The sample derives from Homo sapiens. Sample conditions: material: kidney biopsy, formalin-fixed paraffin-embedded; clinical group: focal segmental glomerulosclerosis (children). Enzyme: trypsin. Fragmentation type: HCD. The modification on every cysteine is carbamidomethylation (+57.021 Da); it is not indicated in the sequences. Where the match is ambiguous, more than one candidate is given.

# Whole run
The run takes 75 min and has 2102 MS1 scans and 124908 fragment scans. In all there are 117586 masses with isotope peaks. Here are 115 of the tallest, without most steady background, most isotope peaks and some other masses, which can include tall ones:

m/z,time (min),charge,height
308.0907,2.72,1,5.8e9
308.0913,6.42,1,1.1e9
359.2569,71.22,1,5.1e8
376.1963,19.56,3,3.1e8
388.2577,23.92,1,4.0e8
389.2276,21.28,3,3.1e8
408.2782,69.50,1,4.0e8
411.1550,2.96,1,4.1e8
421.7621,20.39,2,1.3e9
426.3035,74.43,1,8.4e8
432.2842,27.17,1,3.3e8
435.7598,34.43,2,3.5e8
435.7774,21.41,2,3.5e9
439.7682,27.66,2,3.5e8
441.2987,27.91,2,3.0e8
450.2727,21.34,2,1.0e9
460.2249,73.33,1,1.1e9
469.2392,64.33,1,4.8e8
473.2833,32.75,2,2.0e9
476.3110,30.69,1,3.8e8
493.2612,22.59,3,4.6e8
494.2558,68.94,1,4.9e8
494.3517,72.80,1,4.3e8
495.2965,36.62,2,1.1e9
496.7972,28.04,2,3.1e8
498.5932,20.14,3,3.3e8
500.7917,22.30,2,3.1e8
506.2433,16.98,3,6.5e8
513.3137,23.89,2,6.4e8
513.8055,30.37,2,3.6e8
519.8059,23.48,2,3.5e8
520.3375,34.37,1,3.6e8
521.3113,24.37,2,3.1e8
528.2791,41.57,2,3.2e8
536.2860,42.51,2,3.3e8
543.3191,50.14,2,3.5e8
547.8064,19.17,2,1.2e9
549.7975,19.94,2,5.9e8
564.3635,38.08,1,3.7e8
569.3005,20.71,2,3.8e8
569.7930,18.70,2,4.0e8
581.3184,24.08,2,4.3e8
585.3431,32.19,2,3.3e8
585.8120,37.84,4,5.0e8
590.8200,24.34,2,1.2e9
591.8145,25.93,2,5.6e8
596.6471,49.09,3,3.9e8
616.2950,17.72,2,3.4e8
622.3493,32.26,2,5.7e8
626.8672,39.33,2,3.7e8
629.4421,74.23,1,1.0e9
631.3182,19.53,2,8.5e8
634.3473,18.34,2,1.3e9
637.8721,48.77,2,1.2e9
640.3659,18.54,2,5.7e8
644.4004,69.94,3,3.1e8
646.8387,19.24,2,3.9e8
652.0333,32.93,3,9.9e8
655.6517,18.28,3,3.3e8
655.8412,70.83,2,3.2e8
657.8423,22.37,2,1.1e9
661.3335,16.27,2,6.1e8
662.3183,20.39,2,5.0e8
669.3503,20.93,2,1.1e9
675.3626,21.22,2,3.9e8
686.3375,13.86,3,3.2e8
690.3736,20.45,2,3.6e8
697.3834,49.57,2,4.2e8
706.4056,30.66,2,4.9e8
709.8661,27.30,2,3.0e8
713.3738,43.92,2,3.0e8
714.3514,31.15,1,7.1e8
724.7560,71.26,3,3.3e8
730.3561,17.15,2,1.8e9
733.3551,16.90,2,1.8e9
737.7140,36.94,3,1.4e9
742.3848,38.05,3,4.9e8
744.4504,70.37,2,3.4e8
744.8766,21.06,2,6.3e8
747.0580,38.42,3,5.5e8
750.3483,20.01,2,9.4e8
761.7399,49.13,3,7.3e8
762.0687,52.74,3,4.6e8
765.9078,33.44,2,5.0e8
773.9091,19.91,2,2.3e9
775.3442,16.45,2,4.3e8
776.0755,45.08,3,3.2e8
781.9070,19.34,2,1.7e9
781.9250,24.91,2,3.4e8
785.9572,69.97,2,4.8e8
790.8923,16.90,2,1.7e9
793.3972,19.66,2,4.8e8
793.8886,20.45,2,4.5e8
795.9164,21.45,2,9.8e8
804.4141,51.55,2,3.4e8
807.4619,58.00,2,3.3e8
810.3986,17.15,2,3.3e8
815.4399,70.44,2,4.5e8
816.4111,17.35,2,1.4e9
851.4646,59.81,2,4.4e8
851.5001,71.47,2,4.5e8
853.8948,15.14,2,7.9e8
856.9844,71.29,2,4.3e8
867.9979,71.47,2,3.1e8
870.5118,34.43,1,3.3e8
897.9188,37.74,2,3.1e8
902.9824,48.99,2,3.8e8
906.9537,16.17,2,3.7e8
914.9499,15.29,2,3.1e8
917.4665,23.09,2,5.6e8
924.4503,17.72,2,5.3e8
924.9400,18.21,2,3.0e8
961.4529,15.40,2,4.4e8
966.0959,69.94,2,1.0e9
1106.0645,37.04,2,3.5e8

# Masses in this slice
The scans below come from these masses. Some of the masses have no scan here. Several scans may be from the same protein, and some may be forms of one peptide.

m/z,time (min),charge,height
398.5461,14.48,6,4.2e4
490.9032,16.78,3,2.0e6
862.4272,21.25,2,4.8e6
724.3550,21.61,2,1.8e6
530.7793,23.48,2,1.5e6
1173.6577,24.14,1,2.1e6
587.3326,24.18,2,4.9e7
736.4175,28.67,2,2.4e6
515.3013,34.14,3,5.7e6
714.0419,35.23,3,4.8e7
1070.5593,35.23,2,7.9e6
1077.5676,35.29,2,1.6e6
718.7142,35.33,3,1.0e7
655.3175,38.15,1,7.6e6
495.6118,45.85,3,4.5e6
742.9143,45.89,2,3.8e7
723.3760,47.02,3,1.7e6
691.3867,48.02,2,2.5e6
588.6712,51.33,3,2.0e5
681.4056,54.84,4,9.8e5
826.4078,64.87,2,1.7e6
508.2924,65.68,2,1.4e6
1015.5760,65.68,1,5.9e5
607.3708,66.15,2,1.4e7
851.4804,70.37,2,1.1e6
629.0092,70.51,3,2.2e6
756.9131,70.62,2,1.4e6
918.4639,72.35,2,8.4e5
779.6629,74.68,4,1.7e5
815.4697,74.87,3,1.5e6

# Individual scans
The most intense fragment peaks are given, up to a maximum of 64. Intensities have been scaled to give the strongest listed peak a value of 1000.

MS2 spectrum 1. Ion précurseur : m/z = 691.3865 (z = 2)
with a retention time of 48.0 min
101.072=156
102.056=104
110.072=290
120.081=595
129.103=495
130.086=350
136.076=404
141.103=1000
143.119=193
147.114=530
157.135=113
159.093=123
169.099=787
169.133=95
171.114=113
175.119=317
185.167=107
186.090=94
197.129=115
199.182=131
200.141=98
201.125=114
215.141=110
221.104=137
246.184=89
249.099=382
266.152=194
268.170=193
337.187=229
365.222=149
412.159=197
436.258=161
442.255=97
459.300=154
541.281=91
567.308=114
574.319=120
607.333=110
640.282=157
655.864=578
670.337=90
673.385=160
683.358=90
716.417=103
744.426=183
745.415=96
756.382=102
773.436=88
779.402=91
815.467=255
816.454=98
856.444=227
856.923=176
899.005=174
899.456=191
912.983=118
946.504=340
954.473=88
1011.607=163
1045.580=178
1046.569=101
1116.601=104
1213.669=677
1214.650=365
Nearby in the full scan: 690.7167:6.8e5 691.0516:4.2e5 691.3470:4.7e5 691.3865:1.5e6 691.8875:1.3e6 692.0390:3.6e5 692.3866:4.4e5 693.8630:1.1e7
Assignment: APPAVMAAVDQALK (0.99)
Annotated peaks: 141.103 (a2); 169.099 (b2); 1213.669 (y12); 655.864 (y13(2+)); 147.114 (y1); 129.103 (y1-18); 130.086 (y1-17); 946.504 (y9); 815.467 (y8); 337.187 (b4); 266.152 (b3); 268.170 (internal PAV); 143.119 (internal AV-28); 744.426 (y7); 1045.580 (y10); 436.258 (b5); 673.385 (y6); 101.072 (imm. Q); 459.300 (y4); 365.222 (internal PPAV); 574.319 (y5); 567.308 (b6); 171.114 (internal AV); 607.333 (y12(2+)); 1116.601 (y11); 541.281 (internal PAVMAA)

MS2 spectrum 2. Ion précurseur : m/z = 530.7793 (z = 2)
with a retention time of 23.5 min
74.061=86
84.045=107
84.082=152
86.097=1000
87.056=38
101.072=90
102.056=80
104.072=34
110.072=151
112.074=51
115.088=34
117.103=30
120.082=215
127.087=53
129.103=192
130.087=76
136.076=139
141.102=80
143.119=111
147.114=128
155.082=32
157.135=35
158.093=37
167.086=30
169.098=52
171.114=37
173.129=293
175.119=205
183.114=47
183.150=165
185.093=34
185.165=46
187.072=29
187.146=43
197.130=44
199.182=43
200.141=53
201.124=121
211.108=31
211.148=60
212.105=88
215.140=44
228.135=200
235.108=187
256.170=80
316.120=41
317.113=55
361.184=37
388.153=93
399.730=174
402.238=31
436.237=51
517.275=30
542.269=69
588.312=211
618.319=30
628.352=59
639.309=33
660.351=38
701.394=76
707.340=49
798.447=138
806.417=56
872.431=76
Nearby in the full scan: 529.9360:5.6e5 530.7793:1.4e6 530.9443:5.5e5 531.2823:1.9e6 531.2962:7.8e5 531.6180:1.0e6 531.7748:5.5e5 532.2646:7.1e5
Assignment: DFPIAK(fo)GER (0.90)
Annotated peaks: 86.097 (imm. L/I); 120.082 (imm. F); 588.312 (y5); 175.119 (y1); 235.108 (a2); 399.730 (y7(2+)); 798.447 (y7); 84.045 (imm. E-18); 102.056 (imm. E); 701.394 (y6); 158.093 (y1-17); 361.184 (y3); 517.275 (y4)

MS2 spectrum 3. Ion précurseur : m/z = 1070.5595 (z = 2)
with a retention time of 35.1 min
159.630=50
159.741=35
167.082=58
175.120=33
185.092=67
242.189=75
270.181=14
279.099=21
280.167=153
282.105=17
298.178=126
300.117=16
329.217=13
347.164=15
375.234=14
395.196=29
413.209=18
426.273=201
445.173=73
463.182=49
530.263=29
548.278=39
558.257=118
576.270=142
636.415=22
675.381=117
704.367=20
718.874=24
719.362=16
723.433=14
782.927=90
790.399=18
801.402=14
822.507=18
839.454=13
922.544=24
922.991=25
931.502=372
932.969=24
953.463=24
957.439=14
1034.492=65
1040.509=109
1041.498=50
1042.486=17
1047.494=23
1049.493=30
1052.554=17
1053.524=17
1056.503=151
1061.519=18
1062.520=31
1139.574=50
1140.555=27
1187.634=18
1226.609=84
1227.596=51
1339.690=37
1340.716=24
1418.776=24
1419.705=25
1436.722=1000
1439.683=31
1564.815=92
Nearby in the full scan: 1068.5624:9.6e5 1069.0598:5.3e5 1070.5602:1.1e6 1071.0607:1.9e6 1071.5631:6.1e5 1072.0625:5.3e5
Assignment: YDPSLKPLSVSYDQATSLR (0.99)
Annotated peaks: 1436.722 (y13); 931.502 (y17(2+)); 426.273 (internal PSLK); 280.167 (internal PSL-18); 576.270 (b5); 298.178 (internal PSL); 558.257 (b5-18); 675.381 (y6); 1040.509 (y9); 1564.815 (y14); 782.927 (y14(2+)); 1226.609 (y11); 242.189 (internal LK); 445.173 (b4-18); 185.092 (internal PS); 167.082 (internal PS-18); 1139.574 (y10); 463.182 (b4); 1339.690 (y12); 175.120 (y1); 922.991 (y17-17(2+)); 1419.705 (y13-17); 953.463 (y8); 718.874 (y13(2+)); 279.099 (b2); 704.367 (b6); 1187.634 (b11); 790.399 (y7); 300.117 (internal DPS); 801.402 (b7); 375.234 (y3); 839.454 (y15(2+)); 329.217 (internal SLK)

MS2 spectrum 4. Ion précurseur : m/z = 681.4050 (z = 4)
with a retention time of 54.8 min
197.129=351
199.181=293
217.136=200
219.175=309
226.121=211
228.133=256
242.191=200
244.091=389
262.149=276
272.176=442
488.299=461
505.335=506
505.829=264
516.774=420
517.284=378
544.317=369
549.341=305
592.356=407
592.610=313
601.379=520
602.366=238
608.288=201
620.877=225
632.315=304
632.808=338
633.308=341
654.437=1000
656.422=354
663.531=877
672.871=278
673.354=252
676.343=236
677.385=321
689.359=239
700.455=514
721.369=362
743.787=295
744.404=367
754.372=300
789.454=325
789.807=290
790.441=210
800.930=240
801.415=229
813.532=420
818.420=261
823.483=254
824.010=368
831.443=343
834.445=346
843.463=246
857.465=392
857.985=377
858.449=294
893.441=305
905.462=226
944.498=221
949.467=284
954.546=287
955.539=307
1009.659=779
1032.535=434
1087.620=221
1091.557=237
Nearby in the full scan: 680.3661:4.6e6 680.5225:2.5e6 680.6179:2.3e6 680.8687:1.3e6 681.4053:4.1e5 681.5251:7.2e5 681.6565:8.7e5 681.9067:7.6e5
Assignment: NELHNLLDKPQLQGIPVLVLGNK(me)R (0.85)
Annotated peaks: 1009.659 (y9); 601.379 (y5); 700.455 (y6); 505.335 (y9(2+)); 488.299 (y4); 813.532 (y7); 592.356 (y21(4+)); 857.465 (b15(2+)); 244.091 (b2); 721.369 (b6); 834.445 (b7); 592.610 (y21(4+)+i); 955.539 (b17(2+)); 549.341 (y15(3+)); 743.787 (y20(3+)); 949.467 (b8); 800.930 (b14(2+)); 608.288 (b5)

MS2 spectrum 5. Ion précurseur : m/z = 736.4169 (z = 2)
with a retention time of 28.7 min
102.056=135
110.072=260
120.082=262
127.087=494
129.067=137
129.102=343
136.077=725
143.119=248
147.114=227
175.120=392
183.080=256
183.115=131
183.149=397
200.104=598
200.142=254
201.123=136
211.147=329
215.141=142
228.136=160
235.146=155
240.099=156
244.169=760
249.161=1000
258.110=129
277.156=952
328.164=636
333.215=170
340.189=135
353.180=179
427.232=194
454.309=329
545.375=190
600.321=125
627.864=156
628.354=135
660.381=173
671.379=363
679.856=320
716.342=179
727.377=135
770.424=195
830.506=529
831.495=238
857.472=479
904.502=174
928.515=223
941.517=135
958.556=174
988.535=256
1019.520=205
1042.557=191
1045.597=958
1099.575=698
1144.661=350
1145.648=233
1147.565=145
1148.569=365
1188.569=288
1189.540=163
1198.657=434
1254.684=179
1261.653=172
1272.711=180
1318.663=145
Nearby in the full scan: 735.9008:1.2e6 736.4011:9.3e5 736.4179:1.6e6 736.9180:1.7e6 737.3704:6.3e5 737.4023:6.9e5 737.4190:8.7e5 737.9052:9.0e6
Assignment: no peptide assigned

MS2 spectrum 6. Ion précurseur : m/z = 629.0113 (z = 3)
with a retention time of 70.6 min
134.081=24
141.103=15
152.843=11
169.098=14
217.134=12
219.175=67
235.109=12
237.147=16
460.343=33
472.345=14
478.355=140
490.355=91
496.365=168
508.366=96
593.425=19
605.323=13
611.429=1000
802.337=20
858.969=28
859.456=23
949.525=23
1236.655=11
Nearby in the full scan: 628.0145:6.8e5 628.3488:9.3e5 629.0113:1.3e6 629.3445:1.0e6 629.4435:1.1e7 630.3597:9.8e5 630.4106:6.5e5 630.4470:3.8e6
Assignment: unassigned

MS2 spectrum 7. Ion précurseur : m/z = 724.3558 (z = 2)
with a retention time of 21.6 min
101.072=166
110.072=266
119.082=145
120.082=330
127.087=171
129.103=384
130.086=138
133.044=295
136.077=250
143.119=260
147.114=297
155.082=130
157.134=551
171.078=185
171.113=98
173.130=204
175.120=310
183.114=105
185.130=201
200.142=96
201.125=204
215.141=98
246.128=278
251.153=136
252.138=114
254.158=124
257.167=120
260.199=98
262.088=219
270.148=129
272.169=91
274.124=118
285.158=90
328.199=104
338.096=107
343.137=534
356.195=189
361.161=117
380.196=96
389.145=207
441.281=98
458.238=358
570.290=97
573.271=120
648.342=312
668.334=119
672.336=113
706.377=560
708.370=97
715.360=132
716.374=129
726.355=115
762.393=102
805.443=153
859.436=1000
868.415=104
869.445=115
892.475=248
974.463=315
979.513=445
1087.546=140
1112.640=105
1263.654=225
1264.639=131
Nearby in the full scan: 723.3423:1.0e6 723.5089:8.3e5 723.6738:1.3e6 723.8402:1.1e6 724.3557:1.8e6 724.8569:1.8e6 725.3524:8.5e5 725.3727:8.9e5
Assignment: VTCIDPNPNFE(me)K (0.90)
Annotated peaks: 859.436 (y7); 129.103 (y1-18); 120.082 (imm. F); 974.463 (y8); 648.342 (y5); 147.114 (y1); 133.044 (imm. C(cam)); 173.130 (a2); 201.125 (b2); 1087.546 (y9); 130.086 (y1-17); 715.360 (parent-18(2+)); 361.161 (b3); 183.114 (b2-18); 762.393 (y6)

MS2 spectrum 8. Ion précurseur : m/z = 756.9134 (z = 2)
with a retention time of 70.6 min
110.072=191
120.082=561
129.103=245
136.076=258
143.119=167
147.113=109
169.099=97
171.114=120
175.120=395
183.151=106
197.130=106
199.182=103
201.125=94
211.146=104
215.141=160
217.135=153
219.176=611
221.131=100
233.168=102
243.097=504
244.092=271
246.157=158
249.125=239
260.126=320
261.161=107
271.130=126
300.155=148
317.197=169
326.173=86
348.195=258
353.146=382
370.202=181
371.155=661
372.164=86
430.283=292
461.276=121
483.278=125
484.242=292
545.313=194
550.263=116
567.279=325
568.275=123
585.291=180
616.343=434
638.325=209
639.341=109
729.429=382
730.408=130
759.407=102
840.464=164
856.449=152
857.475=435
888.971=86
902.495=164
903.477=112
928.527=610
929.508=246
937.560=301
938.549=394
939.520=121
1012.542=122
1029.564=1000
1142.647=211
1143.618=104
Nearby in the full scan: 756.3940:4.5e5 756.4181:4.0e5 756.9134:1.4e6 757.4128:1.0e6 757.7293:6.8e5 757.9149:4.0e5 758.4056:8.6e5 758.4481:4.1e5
Assignment: (fo)-VDQLTAQLADLAAR (0.85)
Annotated peaks: 1029.564 (y10); 371.155 (b3); 928.527 (y9); 243.097 (b2); 857.475 (y8); 616.343 (y6); 175.120 (y1); 729.429 (y7); 353.146 (b3-18); 567.279 (b5-18); 430.283 (y4); 484.242 (b4); 244.092 (internal DQ); 1142.647 (y11); 638.325 (b6-18); 545.313 (y5); 585.291 (b5); 317.197 (y3); 840.464 (y8-17); 215.141 (internal LT); 246.157 (y2); 300.155 (internal LAD); 1012.542 (y10-17); 197.130 (internal LT-18)

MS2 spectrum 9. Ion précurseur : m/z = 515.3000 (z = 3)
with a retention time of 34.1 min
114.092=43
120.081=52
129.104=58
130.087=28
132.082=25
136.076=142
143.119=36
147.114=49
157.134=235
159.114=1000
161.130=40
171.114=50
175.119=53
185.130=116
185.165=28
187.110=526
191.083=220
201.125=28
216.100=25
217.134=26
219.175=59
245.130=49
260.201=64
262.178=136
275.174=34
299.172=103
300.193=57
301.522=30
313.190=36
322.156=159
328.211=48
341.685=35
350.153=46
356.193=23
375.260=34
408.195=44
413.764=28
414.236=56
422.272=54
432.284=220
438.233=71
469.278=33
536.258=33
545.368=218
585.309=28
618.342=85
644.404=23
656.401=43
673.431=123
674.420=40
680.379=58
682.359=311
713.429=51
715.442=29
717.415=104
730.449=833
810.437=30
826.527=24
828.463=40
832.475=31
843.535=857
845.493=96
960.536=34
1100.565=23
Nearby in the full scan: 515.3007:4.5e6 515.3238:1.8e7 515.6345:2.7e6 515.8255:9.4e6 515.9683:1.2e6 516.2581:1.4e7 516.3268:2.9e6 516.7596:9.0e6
Assignment: not identified

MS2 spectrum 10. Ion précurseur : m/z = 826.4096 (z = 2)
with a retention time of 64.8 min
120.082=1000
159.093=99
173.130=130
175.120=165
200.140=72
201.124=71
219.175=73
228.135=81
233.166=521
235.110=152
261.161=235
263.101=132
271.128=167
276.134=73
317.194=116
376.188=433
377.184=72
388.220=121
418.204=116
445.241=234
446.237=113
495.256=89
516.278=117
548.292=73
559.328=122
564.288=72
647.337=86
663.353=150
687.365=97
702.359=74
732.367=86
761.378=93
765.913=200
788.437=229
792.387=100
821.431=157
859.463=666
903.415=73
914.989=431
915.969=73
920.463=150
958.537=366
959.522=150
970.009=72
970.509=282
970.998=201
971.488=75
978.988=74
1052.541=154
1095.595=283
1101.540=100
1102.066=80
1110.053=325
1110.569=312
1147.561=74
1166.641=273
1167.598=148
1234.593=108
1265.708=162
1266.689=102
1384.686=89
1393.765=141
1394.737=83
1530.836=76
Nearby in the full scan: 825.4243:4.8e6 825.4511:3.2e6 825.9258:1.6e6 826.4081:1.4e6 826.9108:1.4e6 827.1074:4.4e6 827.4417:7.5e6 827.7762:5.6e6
Assignment: (fo)-ELFSNLQEFAGPSGK (0.85)
Annotated peaks: 120.082 (imm. F); 445.241 (y5); 271.128 (b2); 920.463 (y9); 663.353 (y7); 388.220 (y4); 516.278 (y6); 418.204 (b3); 1234.593 (y12); 792.387 (y8); 732.367 (b6); 1147.561 (y11); 903.415 (y9-17); 276.134 (internal FAG)

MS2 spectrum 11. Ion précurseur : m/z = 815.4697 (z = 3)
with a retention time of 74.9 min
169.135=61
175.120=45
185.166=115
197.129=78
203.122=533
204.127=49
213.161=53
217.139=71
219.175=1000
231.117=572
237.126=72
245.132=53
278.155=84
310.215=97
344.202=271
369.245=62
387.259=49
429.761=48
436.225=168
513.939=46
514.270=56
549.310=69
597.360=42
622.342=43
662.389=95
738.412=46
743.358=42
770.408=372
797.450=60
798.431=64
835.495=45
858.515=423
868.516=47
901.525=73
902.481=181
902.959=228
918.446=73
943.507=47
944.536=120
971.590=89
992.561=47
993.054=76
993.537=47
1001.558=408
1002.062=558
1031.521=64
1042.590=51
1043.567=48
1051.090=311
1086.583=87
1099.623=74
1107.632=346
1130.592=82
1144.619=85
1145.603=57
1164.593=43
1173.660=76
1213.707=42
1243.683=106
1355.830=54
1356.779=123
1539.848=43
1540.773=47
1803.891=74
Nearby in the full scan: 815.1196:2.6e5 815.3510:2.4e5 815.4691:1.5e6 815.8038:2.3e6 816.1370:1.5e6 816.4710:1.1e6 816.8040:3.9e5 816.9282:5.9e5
Assignment: VMLVNSMNTVK(me)ELLPVLISAMK (0.85); or VMLVNSMNTVKE(me)LLPVLISAMK (0.05)
Annotated peaks for the leading candidate: 231.117 (b2); 1002.062 (y18(2+)+i); 203.122 (a2); 858.515 (y8); 1001.558 (y18(2+)); 1107.632 (y20(2+)); 1051.090 (y19(2+)); 344.202 (b3); 436.225 (y4); 944.536 (y17(2+)); 185.166 (internal LV-28); 310.215 (internal LPV); 662.389 (y6); 971.590 (y9); 278.155 (y2); 197.129 (internal PV); 993.054 (y18-17(2+)); 217.139 (internal ML-28); 549.310 (y5); 169.135 (internal PV-28); 1355.830 (y12); 213.161 (internal LV); 245.132 (internal ML); 1042.590 (y19-17(2+)); 204.127 (a2+i); 429.761 (y8(2+)); 992.561 (y18-18(2+)); 835.495 (y15(2+)); 1213.707 (y11)

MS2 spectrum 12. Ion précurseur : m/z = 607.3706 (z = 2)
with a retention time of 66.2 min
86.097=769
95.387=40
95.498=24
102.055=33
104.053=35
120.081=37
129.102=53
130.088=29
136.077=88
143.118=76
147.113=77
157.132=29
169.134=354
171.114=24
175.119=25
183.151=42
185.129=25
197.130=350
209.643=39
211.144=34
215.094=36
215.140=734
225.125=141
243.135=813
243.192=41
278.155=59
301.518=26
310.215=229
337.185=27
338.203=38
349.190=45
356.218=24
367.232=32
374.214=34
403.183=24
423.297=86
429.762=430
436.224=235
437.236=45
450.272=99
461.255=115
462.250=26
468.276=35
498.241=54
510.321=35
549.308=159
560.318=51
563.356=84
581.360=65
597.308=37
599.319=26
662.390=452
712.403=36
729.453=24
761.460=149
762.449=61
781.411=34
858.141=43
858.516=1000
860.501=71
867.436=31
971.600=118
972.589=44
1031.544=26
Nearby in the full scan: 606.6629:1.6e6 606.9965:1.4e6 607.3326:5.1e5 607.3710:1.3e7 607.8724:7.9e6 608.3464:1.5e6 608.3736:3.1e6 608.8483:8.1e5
Relative to scan 11, this peptide measures about 1230.66 Da lighter. Shared peaks include that scan's y2, y4, y5, y6, y8, y8(2+) and y9.
Assignment: ELLPVLISAMK (0.99)
Annotated peaks: 858.516 (y8); 243.135 (b2); 86.097 (imm. L/I); 215.140 (a2); 662.390 (y6); 429.762 (y8(2+)); 169.134 (internal PV-28); 197.130 (internal PV); 436.224 (y4); 310.215 (internal LPV); 549.308 (y5); 761.460 (y7); 225.125 (b2-18); 971.600 (y9); 423.297 (internal LLPV); 147.113 (y1); 278.155 (y2); 129.102 (y1-18); 349.190 (y3); 183.151 (internal LP-28); 104.053 (imm. M); 211.144 (internal LP); 102.055 (a1); 130.088 (y1-17); 356.218 (b3)

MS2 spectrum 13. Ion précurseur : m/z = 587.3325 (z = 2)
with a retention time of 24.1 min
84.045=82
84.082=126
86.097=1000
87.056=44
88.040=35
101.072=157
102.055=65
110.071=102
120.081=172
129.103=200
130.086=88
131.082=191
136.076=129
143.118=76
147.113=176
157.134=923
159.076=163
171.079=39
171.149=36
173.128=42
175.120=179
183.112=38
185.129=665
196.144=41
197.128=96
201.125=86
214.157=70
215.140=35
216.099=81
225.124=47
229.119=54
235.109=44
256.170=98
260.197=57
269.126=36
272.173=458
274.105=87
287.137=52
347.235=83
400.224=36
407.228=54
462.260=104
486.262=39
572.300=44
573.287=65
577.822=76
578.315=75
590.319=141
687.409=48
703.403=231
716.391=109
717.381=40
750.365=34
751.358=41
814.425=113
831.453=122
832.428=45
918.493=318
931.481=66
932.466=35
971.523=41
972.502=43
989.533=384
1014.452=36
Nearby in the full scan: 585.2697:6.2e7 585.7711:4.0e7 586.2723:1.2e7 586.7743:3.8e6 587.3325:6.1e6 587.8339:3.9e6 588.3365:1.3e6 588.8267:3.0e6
Assignment: ALASQLQDSLK (0.99)
Annotated peaks: 86.097 (imm. L/I); 157.134 (a2); 185.129 (b2); 989.533 (y9); 918.493 (y8); 703.403 (y6); 129.103 (y1-18); 131.082 (internal AS-28); 147.113 (y1); 159.076 (internal AS); 101.072 (imm. Q); 590.319 (y5); 84.082 (imm. K-17); 831.453 (y7); 814.425 (y7-17); 462.260 (y4); 256.170 (b3); 130.086 (y1-17); 201.125 (internal SL); 347.235 (y3); 84.045 (imm. Q-17); 216.099 (internal SQ); 573.287 (y5-17); 260.197 (y2); 407.228 (y7-18(2+)); 287.137 (internal ASQ); 572.300 (y5-18); 972.502 (y9-17); 173.128 (internal SL-28); 971.523 (y9-18); 486.262 (y9-18(2+)); 183.112 (internal SL-18); 269.126 (internal ASQ-18); 400.224 (internal LASQ); 88.040 (imm. D)

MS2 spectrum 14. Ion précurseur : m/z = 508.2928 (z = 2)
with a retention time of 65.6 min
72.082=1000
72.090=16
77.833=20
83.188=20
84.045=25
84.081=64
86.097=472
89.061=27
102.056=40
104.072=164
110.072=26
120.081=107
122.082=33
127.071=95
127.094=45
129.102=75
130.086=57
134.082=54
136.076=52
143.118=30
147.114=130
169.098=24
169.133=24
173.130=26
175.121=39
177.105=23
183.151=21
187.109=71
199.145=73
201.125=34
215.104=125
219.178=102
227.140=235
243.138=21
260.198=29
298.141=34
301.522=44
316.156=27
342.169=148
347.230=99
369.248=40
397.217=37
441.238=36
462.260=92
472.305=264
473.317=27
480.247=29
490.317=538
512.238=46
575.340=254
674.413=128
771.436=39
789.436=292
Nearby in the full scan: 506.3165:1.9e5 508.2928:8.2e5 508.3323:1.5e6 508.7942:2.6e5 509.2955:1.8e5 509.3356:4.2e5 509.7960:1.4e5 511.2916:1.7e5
Assignment: (fo)-VVDVLDSIK (0.85)
Annotated peaks: 72.082 (imm. V); 86.097 (imm. L/I); 789.436 (y7); 575.340 (y5); 227.140 (b2); 342.169 (b3); 147.114 (y1); 674.413 (y6); 215.104 (internal VD); 347.230 (y3); 462.260 (y4); 129.102 (y1-18); 199.145 (a2); 187.109 (internal VD-28); 84.081 (imm. K-17); 130.086 (y1-17); 771.436 (y7-18); 441.238 (b4); 201.125 (internal SI); 260.198 (y2); 173.130 (internal SI-28)

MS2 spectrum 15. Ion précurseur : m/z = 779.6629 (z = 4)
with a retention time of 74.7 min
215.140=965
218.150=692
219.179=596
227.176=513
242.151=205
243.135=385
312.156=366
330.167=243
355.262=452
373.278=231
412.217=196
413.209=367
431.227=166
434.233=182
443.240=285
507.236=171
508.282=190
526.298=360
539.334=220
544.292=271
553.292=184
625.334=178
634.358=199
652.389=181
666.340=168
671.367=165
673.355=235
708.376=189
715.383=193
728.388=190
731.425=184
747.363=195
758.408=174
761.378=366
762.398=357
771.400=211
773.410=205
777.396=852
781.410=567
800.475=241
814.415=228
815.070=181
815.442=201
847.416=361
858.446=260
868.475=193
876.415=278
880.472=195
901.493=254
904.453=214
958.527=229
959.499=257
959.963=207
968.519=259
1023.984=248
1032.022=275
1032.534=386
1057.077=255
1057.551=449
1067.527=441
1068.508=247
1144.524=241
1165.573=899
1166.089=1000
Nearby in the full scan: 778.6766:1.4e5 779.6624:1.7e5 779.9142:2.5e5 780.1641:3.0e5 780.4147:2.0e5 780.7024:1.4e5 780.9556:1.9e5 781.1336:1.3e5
Assignment: TIESILEPVAQQISHLVIMHEEGEVDGK(me) (0.15); or TIESILEPVAQQISHLVIMHEEGE(me)VDGK (0.05); or TIESILEPVAQQISHLVIMHEE(me)GEVDGK (0.05); or TIESILEPVAQQISHLVIMHEEGEVD(me)GK (0.05)
Annotated peaks for the leading candidate: 215.140 (b2); 1165.573 (y21(2+)); 777.396 (y21(3+)); 218.150 (y2); 1067.527 (y19(2+)); 413.209 (b4-18); 312.156 (internal IES-18); 847.416 (y15(2+)); 1032.022 (y18(2+)); 544.292 (b5); 330.167 (internal IES); 815.442 (b15-17(2+)); 880.472 (b16(2+)); 747.363 (y7); 507.236 (y9(2+))

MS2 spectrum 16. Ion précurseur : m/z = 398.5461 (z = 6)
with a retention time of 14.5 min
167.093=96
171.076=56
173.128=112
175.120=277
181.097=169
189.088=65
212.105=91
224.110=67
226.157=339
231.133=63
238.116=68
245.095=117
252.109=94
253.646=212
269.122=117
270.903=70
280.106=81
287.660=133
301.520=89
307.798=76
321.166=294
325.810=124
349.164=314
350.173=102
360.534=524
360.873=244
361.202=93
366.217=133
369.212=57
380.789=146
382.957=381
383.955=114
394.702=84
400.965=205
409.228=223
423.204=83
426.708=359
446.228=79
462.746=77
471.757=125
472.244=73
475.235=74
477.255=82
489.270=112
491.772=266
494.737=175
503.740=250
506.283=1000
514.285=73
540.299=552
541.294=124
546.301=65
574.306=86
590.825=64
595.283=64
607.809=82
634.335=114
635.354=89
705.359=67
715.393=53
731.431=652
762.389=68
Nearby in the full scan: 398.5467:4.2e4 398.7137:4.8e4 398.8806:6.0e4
Assignment: M(ox)PGGPKPGGGPGLSTPGGHPKPPHR (0.98)
Annotated peaks: 506.283 (y4); 731.431 (y6); 540.299 (y10(2+)); 360.534 (y10(3+)); 426.708 (b10(2+)); 226.157 (internal PK); 349.164 (internal PGGH); 175.120 (y1); 491.772 (y9(2+)); 503.740 (b12(2+)); 409.228 (y3); 253.646 (y4(2+)); 494.737 (b12-18(2+)); 181.097 (b2-64); 366.217 (y6(2+)); 269.122 (internal PGGG); 245.095 (b2); 634.335 (y12(2+)); 252.109 (internal GGH); 212.105 (internal PGG); 574.306 (internal PGGHPK); 475.235 (b11(2+)); 189.088 (internal ST); 595.283 (b14-17(2+)); 590.825 (y11(2+)); 171.076 (internal ST-18)

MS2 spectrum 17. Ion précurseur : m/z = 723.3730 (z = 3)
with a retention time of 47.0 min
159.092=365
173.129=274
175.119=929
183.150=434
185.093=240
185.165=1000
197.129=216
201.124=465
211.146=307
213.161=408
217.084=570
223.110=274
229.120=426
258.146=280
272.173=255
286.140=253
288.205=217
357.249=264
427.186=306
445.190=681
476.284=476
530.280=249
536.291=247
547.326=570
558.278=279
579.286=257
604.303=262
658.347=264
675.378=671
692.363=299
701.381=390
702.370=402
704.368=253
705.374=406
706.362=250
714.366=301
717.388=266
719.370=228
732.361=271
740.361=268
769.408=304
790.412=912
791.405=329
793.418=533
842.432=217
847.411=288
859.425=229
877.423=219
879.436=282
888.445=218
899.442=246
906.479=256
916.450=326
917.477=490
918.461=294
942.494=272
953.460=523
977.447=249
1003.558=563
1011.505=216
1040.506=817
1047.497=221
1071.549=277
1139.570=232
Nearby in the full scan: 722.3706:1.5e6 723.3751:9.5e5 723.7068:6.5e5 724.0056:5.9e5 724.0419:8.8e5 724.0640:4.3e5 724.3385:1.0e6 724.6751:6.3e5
Assignment: (fo)-YDPSLKPLSVSYDQATSLR (0.45); or YDPSLK(fo)PLSVSYDQATSLR (0.35)
Annotated peaks for the leading candidate: 175.119 (y1); 790.412 (y7); 1040.506 (y9); 675.378 (y6); 547.326 (y5); 953.460 (y8); 476.284 (y4); 942.494 (b8); 732.361 (b6); 658.347 (y6-17); 704.368 (a6); 1139.570 (y10); 888.445 (b16-18(2+)); 288.205 (y2); 1011.505 (b9-18)

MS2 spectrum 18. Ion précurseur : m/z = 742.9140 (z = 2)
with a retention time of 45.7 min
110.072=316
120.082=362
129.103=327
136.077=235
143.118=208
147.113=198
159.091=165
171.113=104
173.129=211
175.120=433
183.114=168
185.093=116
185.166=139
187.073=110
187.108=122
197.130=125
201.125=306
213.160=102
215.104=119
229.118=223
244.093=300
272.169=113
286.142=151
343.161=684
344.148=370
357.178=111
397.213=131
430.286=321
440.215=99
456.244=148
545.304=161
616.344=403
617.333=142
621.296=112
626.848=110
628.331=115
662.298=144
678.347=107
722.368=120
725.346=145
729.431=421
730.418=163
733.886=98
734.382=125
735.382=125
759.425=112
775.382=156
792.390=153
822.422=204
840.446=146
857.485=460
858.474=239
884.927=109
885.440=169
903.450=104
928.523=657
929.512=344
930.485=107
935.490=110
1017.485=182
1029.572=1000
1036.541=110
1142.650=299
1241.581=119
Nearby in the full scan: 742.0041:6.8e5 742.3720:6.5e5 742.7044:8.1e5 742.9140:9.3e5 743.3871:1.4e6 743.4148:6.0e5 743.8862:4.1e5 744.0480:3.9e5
Against scan 8, this peptide measures about 28.00 Da lighter. The peaks in common include that scan's y1, y5, y6, y7, y8, y9, y10 and y11. Moved by the same mass: that scan's b2 to 215.104, b3 to 343.161, b4 to 456.244.
Assignment: VDQLTAQLADLAAR (0.99)
Annotated peaks: 1029.572 (y10); 343.161 (b3); 928.523 (y9); 857.485 (y8); 175.120 (y1); 729.431 (y7); 616.344 (y6); 1142.650 (y11); 545.304 (y5); 456.244 (b4); 840.446 (y8-17); 187.108 (a2); 215.104 (b2); 628.331 (b6); 357.178 (internal DQL); 626.848 (y12-18(2+))
Probable second peptide in the scan: LDDLSVLDLSHNQLTECPR, charge 3, m/z 742.37; its peaks: 229.118 (b2); 344.148 (b3); 662.298 (y5); 775.382 (y6); 1017.485 (y8)

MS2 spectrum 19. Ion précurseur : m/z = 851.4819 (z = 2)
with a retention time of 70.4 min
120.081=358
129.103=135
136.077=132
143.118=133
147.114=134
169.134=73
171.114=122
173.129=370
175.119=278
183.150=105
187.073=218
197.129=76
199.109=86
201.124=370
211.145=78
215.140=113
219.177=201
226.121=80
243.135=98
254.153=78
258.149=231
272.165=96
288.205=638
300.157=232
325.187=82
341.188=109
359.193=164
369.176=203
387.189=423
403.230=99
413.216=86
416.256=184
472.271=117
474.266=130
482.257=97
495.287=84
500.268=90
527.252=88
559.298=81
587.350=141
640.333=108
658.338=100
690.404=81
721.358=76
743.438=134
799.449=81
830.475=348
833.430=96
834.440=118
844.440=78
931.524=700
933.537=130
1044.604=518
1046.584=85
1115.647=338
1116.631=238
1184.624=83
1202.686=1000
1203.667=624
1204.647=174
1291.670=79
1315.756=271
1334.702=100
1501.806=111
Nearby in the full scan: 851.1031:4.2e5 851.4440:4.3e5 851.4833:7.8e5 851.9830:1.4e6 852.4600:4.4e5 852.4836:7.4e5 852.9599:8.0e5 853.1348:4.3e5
Assignment: SLGEISALTSK(fo)LADLR (0.90)
Annotated peaks: 1202.686 (y11); 931.524 (y8); 288.205 (y2); 1044.604 (y9); 387.189 (b4); 173.129 (a2); 201.124 (b2); 830.475 (y7); 1115.647 (y10); 175.119 (y1); 1315.756 (y12); 300.157 (internal LGE); 258.149 (b3); 187.073 (internal GE); 369.176 (b4-18); 359.193 (a4); 587.350 (y5); 743.438 (y6); 143.118 (internal LG-28); 474.266 (y4); 171.114 (internal LG); 215.140 (internal LT); 1501.806 (y14); 640.333 (b7-18); 658.338 (b7); 403.230 (y3); 243.135 (internal EI); 482.257 (b5-18); 500.268 (b5); 799.449 (y15-17(2+)); 197.129 (internal LT-18)

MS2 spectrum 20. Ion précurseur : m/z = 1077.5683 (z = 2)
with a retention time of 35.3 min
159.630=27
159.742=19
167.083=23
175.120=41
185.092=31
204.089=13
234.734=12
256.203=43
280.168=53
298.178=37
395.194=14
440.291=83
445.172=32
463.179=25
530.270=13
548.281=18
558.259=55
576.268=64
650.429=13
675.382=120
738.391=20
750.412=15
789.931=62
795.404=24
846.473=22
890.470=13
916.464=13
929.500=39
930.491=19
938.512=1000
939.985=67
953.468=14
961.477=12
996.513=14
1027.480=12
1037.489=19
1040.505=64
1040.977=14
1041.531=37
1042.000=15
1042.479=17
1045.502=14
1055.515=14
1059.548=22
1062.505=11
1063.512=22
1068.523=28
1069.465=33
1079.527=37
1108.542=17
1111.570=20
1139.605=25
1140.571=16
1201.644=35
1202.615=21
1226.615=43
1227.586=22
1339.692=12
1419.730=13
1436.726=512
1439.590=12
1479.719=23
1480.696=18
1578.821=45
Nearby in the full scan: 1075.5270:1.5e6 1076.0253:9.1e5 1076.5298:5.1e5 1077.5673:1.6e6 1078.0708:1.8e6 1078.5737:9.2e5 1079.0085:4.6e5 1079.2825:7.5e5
Relative to scan 3, the neutral mass is about 14.02 Da heavier. The peaks in common include that scan's b5, y1, y6, y8, y9, y11, y12 and y13. Moved by the same mass, divided by the ion's charge: that scan's b11 to 1201.644, y14 to 1578.821, y14(2+) to 789.931, y15(2+) to 846.473, y17(2+) to 938.512.
Assignment: YDPSLK(me)PLSVSYDQATSLR (0.90)
Annotated peaks: 938.512 (y17(2+)); 1436.726 (y13); 675.382 (y6); 440.291 (internal PSLK(me)); 576.268 (b5); 1040.505 (y9); 789.931 (y14(2+)); 558.259 (b5-18); 280.168 (internal PSL-18); 1578.821 (y14); 256.203 (internal LK(me)); 1226.615 (y11); 175.120 (y1); 929.500 (y17-18(2+)); 298.178 (internal PSL); 1201.644 (b11); 445.172 (b4-18); 185.092 (internal PS); 463.179 (b4); 795.404 (b14-18(2+)); 1479.719 (b13); 167.083 (internal PS-18); 846.473 (y15(2+)); 953.468 (y8); 1419.730 (y13-17); 650.429 (internal PSLK(me)PL); 1339.692 (y12)

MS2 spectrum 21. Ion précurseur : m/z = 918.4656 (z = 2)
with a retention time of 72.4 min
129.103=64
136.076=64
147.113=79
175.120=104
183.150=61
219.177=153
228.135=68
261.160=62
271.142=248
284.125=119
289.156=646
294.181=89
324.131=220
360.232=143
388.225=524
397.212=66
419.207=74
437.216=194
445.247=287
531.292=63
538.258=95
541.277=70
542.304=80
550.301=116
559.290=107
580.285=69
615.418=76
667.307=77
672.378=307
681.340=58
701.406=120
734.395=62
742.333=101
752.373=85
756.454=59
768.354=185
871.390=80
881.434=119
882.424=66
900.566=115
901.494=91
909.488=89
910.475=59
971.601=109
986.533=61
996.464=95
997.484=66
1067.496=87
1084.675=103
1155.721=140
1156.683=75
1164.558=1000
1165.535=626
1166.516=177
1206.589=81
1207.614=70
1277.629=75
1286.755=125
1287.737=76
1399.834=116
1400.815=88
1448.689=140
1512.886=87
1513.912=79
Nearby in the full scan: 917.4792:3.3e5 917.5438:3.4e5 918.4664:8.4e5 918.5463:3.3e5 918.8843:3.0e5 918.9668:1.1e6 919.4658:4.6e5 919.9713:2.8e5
Assignment: (fo)-LFVGNLPADITEDEFK (0.85)
Annotated peaks: 1164.558 (y10); 289.156 (b2); 388.225 (b3); 672.378 (b6); 445.247 (b4); 271.142 (b2-18); 768.354 (y6); 360.232 (a3); 1448.689 (y13); 881.434 (y7); 284.125 (internal PAD); 559.290 (b5); 538.258 (y4); 996.464 (y8); 294.181 (y2); 1067.496 (y9); 147.113 (y1); 1277.629 (y11); 541.277 (b5-18); 228.135 (internal NL); 397.212 (internal LPAD); 129.103 (y1-18); 531.292 (a5); 261.160 (a2)

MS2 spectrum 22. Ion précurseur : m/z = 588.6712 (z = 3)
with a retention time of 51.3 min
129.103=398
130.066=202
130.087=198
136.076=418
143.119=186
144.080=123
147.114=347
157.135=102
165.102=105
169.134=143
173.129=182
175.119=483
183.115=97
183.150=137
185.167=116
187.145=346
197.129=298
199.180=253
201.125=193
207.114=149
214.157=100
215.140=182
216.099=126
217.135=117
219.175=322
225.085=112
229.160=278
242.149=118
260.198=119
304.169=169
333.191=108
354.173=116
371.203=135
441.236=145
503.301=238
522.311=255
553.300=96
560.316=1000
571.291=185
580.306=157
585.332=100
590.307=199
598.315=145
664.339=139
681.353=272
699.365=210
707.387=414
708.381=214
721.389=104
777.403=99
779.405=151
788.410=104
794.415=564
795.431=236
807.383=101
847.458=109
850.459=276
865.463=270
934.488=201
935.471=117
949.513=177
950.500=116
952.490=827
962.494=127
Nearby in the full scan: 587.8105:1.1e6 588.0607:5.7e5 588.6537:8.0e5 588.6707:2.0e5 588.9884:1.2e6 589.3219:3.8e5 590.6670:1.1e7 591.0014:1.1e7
Assignment: FK(fo)ILDAVVAQEPLHR (0.75); or (fo)-FKILDAVVAQEPLHR (0.10)
Annotated peaks for the leading candidate: 560.316 (y10(2+)); 175.119 (y1); 850.459 (y7); 522.311 (y4); 795.431 (b14(2+)); 699.365 (b6-17); 949.513 (y8); 304.169 (b2); 779.405 (y6)

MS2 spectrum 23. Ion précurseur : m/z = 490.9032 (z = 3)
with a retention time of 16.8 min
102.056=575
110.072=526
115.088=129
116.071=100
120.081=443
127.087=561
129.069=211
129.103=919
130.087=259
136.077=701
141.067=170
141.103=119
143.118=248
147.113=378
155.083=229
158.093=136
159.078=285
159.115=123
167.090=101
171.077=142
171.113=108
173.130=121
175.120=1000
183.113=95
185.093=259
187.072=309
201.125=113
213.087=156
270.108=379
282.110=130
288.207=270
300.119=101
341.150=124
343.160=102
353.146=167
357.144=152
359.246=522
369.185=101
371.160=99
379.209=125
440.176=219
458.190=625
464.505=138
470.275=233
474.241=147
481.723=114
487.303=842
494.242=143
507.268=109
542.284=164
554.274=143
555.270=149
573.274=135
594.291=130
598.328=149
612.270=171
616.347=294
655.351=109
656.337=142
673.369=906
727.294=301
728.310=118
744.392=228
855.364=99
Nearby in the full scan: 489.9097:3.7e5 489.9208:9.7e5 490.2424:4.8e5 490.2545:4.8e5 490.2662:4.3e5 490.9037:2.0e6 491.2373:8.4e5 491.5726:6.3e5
Assignment: DPSASPGDAGEQAIR (0.99)
Annotated peaks: 175.120 (y1); 673.369 (y6); 487.303 (y4); 458.190 (b5); 102.056 (imm. E); 127.087 (internal PG-28); 359.246 (y3); 270.108 (internal PGD); 187.072 (internal DA); 727.294 (b8); 616.347 (y5); 159.078 (internal SA); 288.207 (y2); 185.093 (a2); 470.275 (y4-17); 155.083 (internal PG); 744.392 (y7); 440.176 (b5-18); 129.069 (internal AG); 612.270 (b7); 141.067 (internal SA-18); 353.146 (b4-18); 213.087 (b2); 357.144 (internal SPGD); 598.328 (y5-18); 656.337 (y6-17); 158.093 (y1-17); 282.110 (b3-18); 341.150 (internal PGDA); 655.351 (y6-18); 507.268 (y10(2+)); 300.119 (b3); 371.160 (b4); 855.364 (b10)

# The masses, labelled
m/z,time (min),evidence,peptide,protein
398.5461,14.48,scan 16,M(ox)PGGPKPGGGPGLSTPGGHPKPPHR,SFPQ
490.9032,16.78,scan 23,DPSASPGDAGEQAIR,VCL
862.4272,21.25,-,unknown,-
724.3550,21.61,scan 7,VTCIDPNPNFE(me)K,TMT1A
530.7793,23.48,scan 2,DFPIAK(fo)GER,CA2
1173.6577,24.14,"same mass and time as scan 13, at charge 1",ALASQLQDSLK,VCL
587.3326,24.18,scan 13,ALASQLQDSLK,VCL
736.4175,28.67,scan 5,unknown,-
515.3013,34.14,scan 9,unknown,-
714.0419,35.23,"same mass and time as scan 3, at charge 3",YDPSLKPLSVSYDQATSLR,CA2
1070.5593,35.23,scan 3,YDPSLKPLSVSYDQATSLR,CA2
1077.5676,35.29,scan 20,YDPSLK(me)PLSVSYDQATSLR,CA2
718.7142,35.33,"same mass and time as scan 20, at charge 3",YDPSLK(me)PLSVSYDQATSLR,CA2
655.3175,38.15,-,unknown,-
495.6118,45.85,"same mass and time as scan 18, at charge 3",VDQLTAQLADLAAR,VCL
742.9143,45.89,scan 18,VDQLTAQLADLAAR,VCL
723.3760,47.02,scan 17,(fo)-YDPSLKPLSVSYDQATSLR (only a guess),"CA2, if the peptide is right"
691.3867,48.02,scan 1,APPAVMAAVDQALK,DECR2
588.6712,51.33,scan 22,FK(fo)ILDAVVAQEPLHR (site uncertain),EFTUD2
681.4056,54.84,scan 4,NELHNLLDKPQLQGIPVLVLGNK(me)R,ARL8B (or a close relative)
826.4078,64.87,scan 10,(fo)-ELFSNLQEFAGPSGK,TMT1A
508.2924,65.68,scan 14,(fo)-VVDVLDSIK,CA2
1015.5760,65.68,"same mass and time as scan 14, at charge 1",(fo)-VVDVLDSIK,CA2
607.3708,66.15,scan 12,ELLPVLISAMK,VCL
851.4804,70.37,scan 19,SLGEISALTSK(fo)LADLR,VCL
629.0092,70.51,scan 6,unknown,-
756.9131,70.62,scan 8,(fo)-VDQLTAQLADLAAR,VCL
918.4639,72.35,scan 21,(fo)-LFVGNLPADITEDEFK,SFPQ
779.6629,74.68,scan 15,TIESILEPVAQQISHLVIMHEEGEVDGK(me) (only a guess),"VCL, if the peptide is right"
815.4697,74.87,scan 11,VMLVNSMNTVK(me)ELLPVLISAMK (site uncertain),VCL

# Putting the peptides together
- Scans 2, 3, 14 and 20: 3 peptides of Carbonic anhydrase 2 (CA2, P00918). These scans cover residues 19-27, 40-58 and 159-167 of its 260 residues. Scan 17 may belong here too.
- Scans 7 and 10: 2 peptides of Thiol S-methyltransferase TMT1A (TMT1A, Q9H8H3). These scans cover residues 57-71 and 94-105 of its 244 residues.
- Scans 8, 11, 12, 13, 18, 19 and 23: 6 peptides of Vinculin (VCL, P18206). These scans cover residues 189-210, 286-300, 434-449, 548-561 and 571-581 of its 1134 residues. Scan 15 may belong here too.
- Scans 16 and 21: 2 peptides of Splicing factor, proline- and glutamine-rich (SFPQ, P23246). These scans cover residues 212-236 and 299-314 of its 707 residues.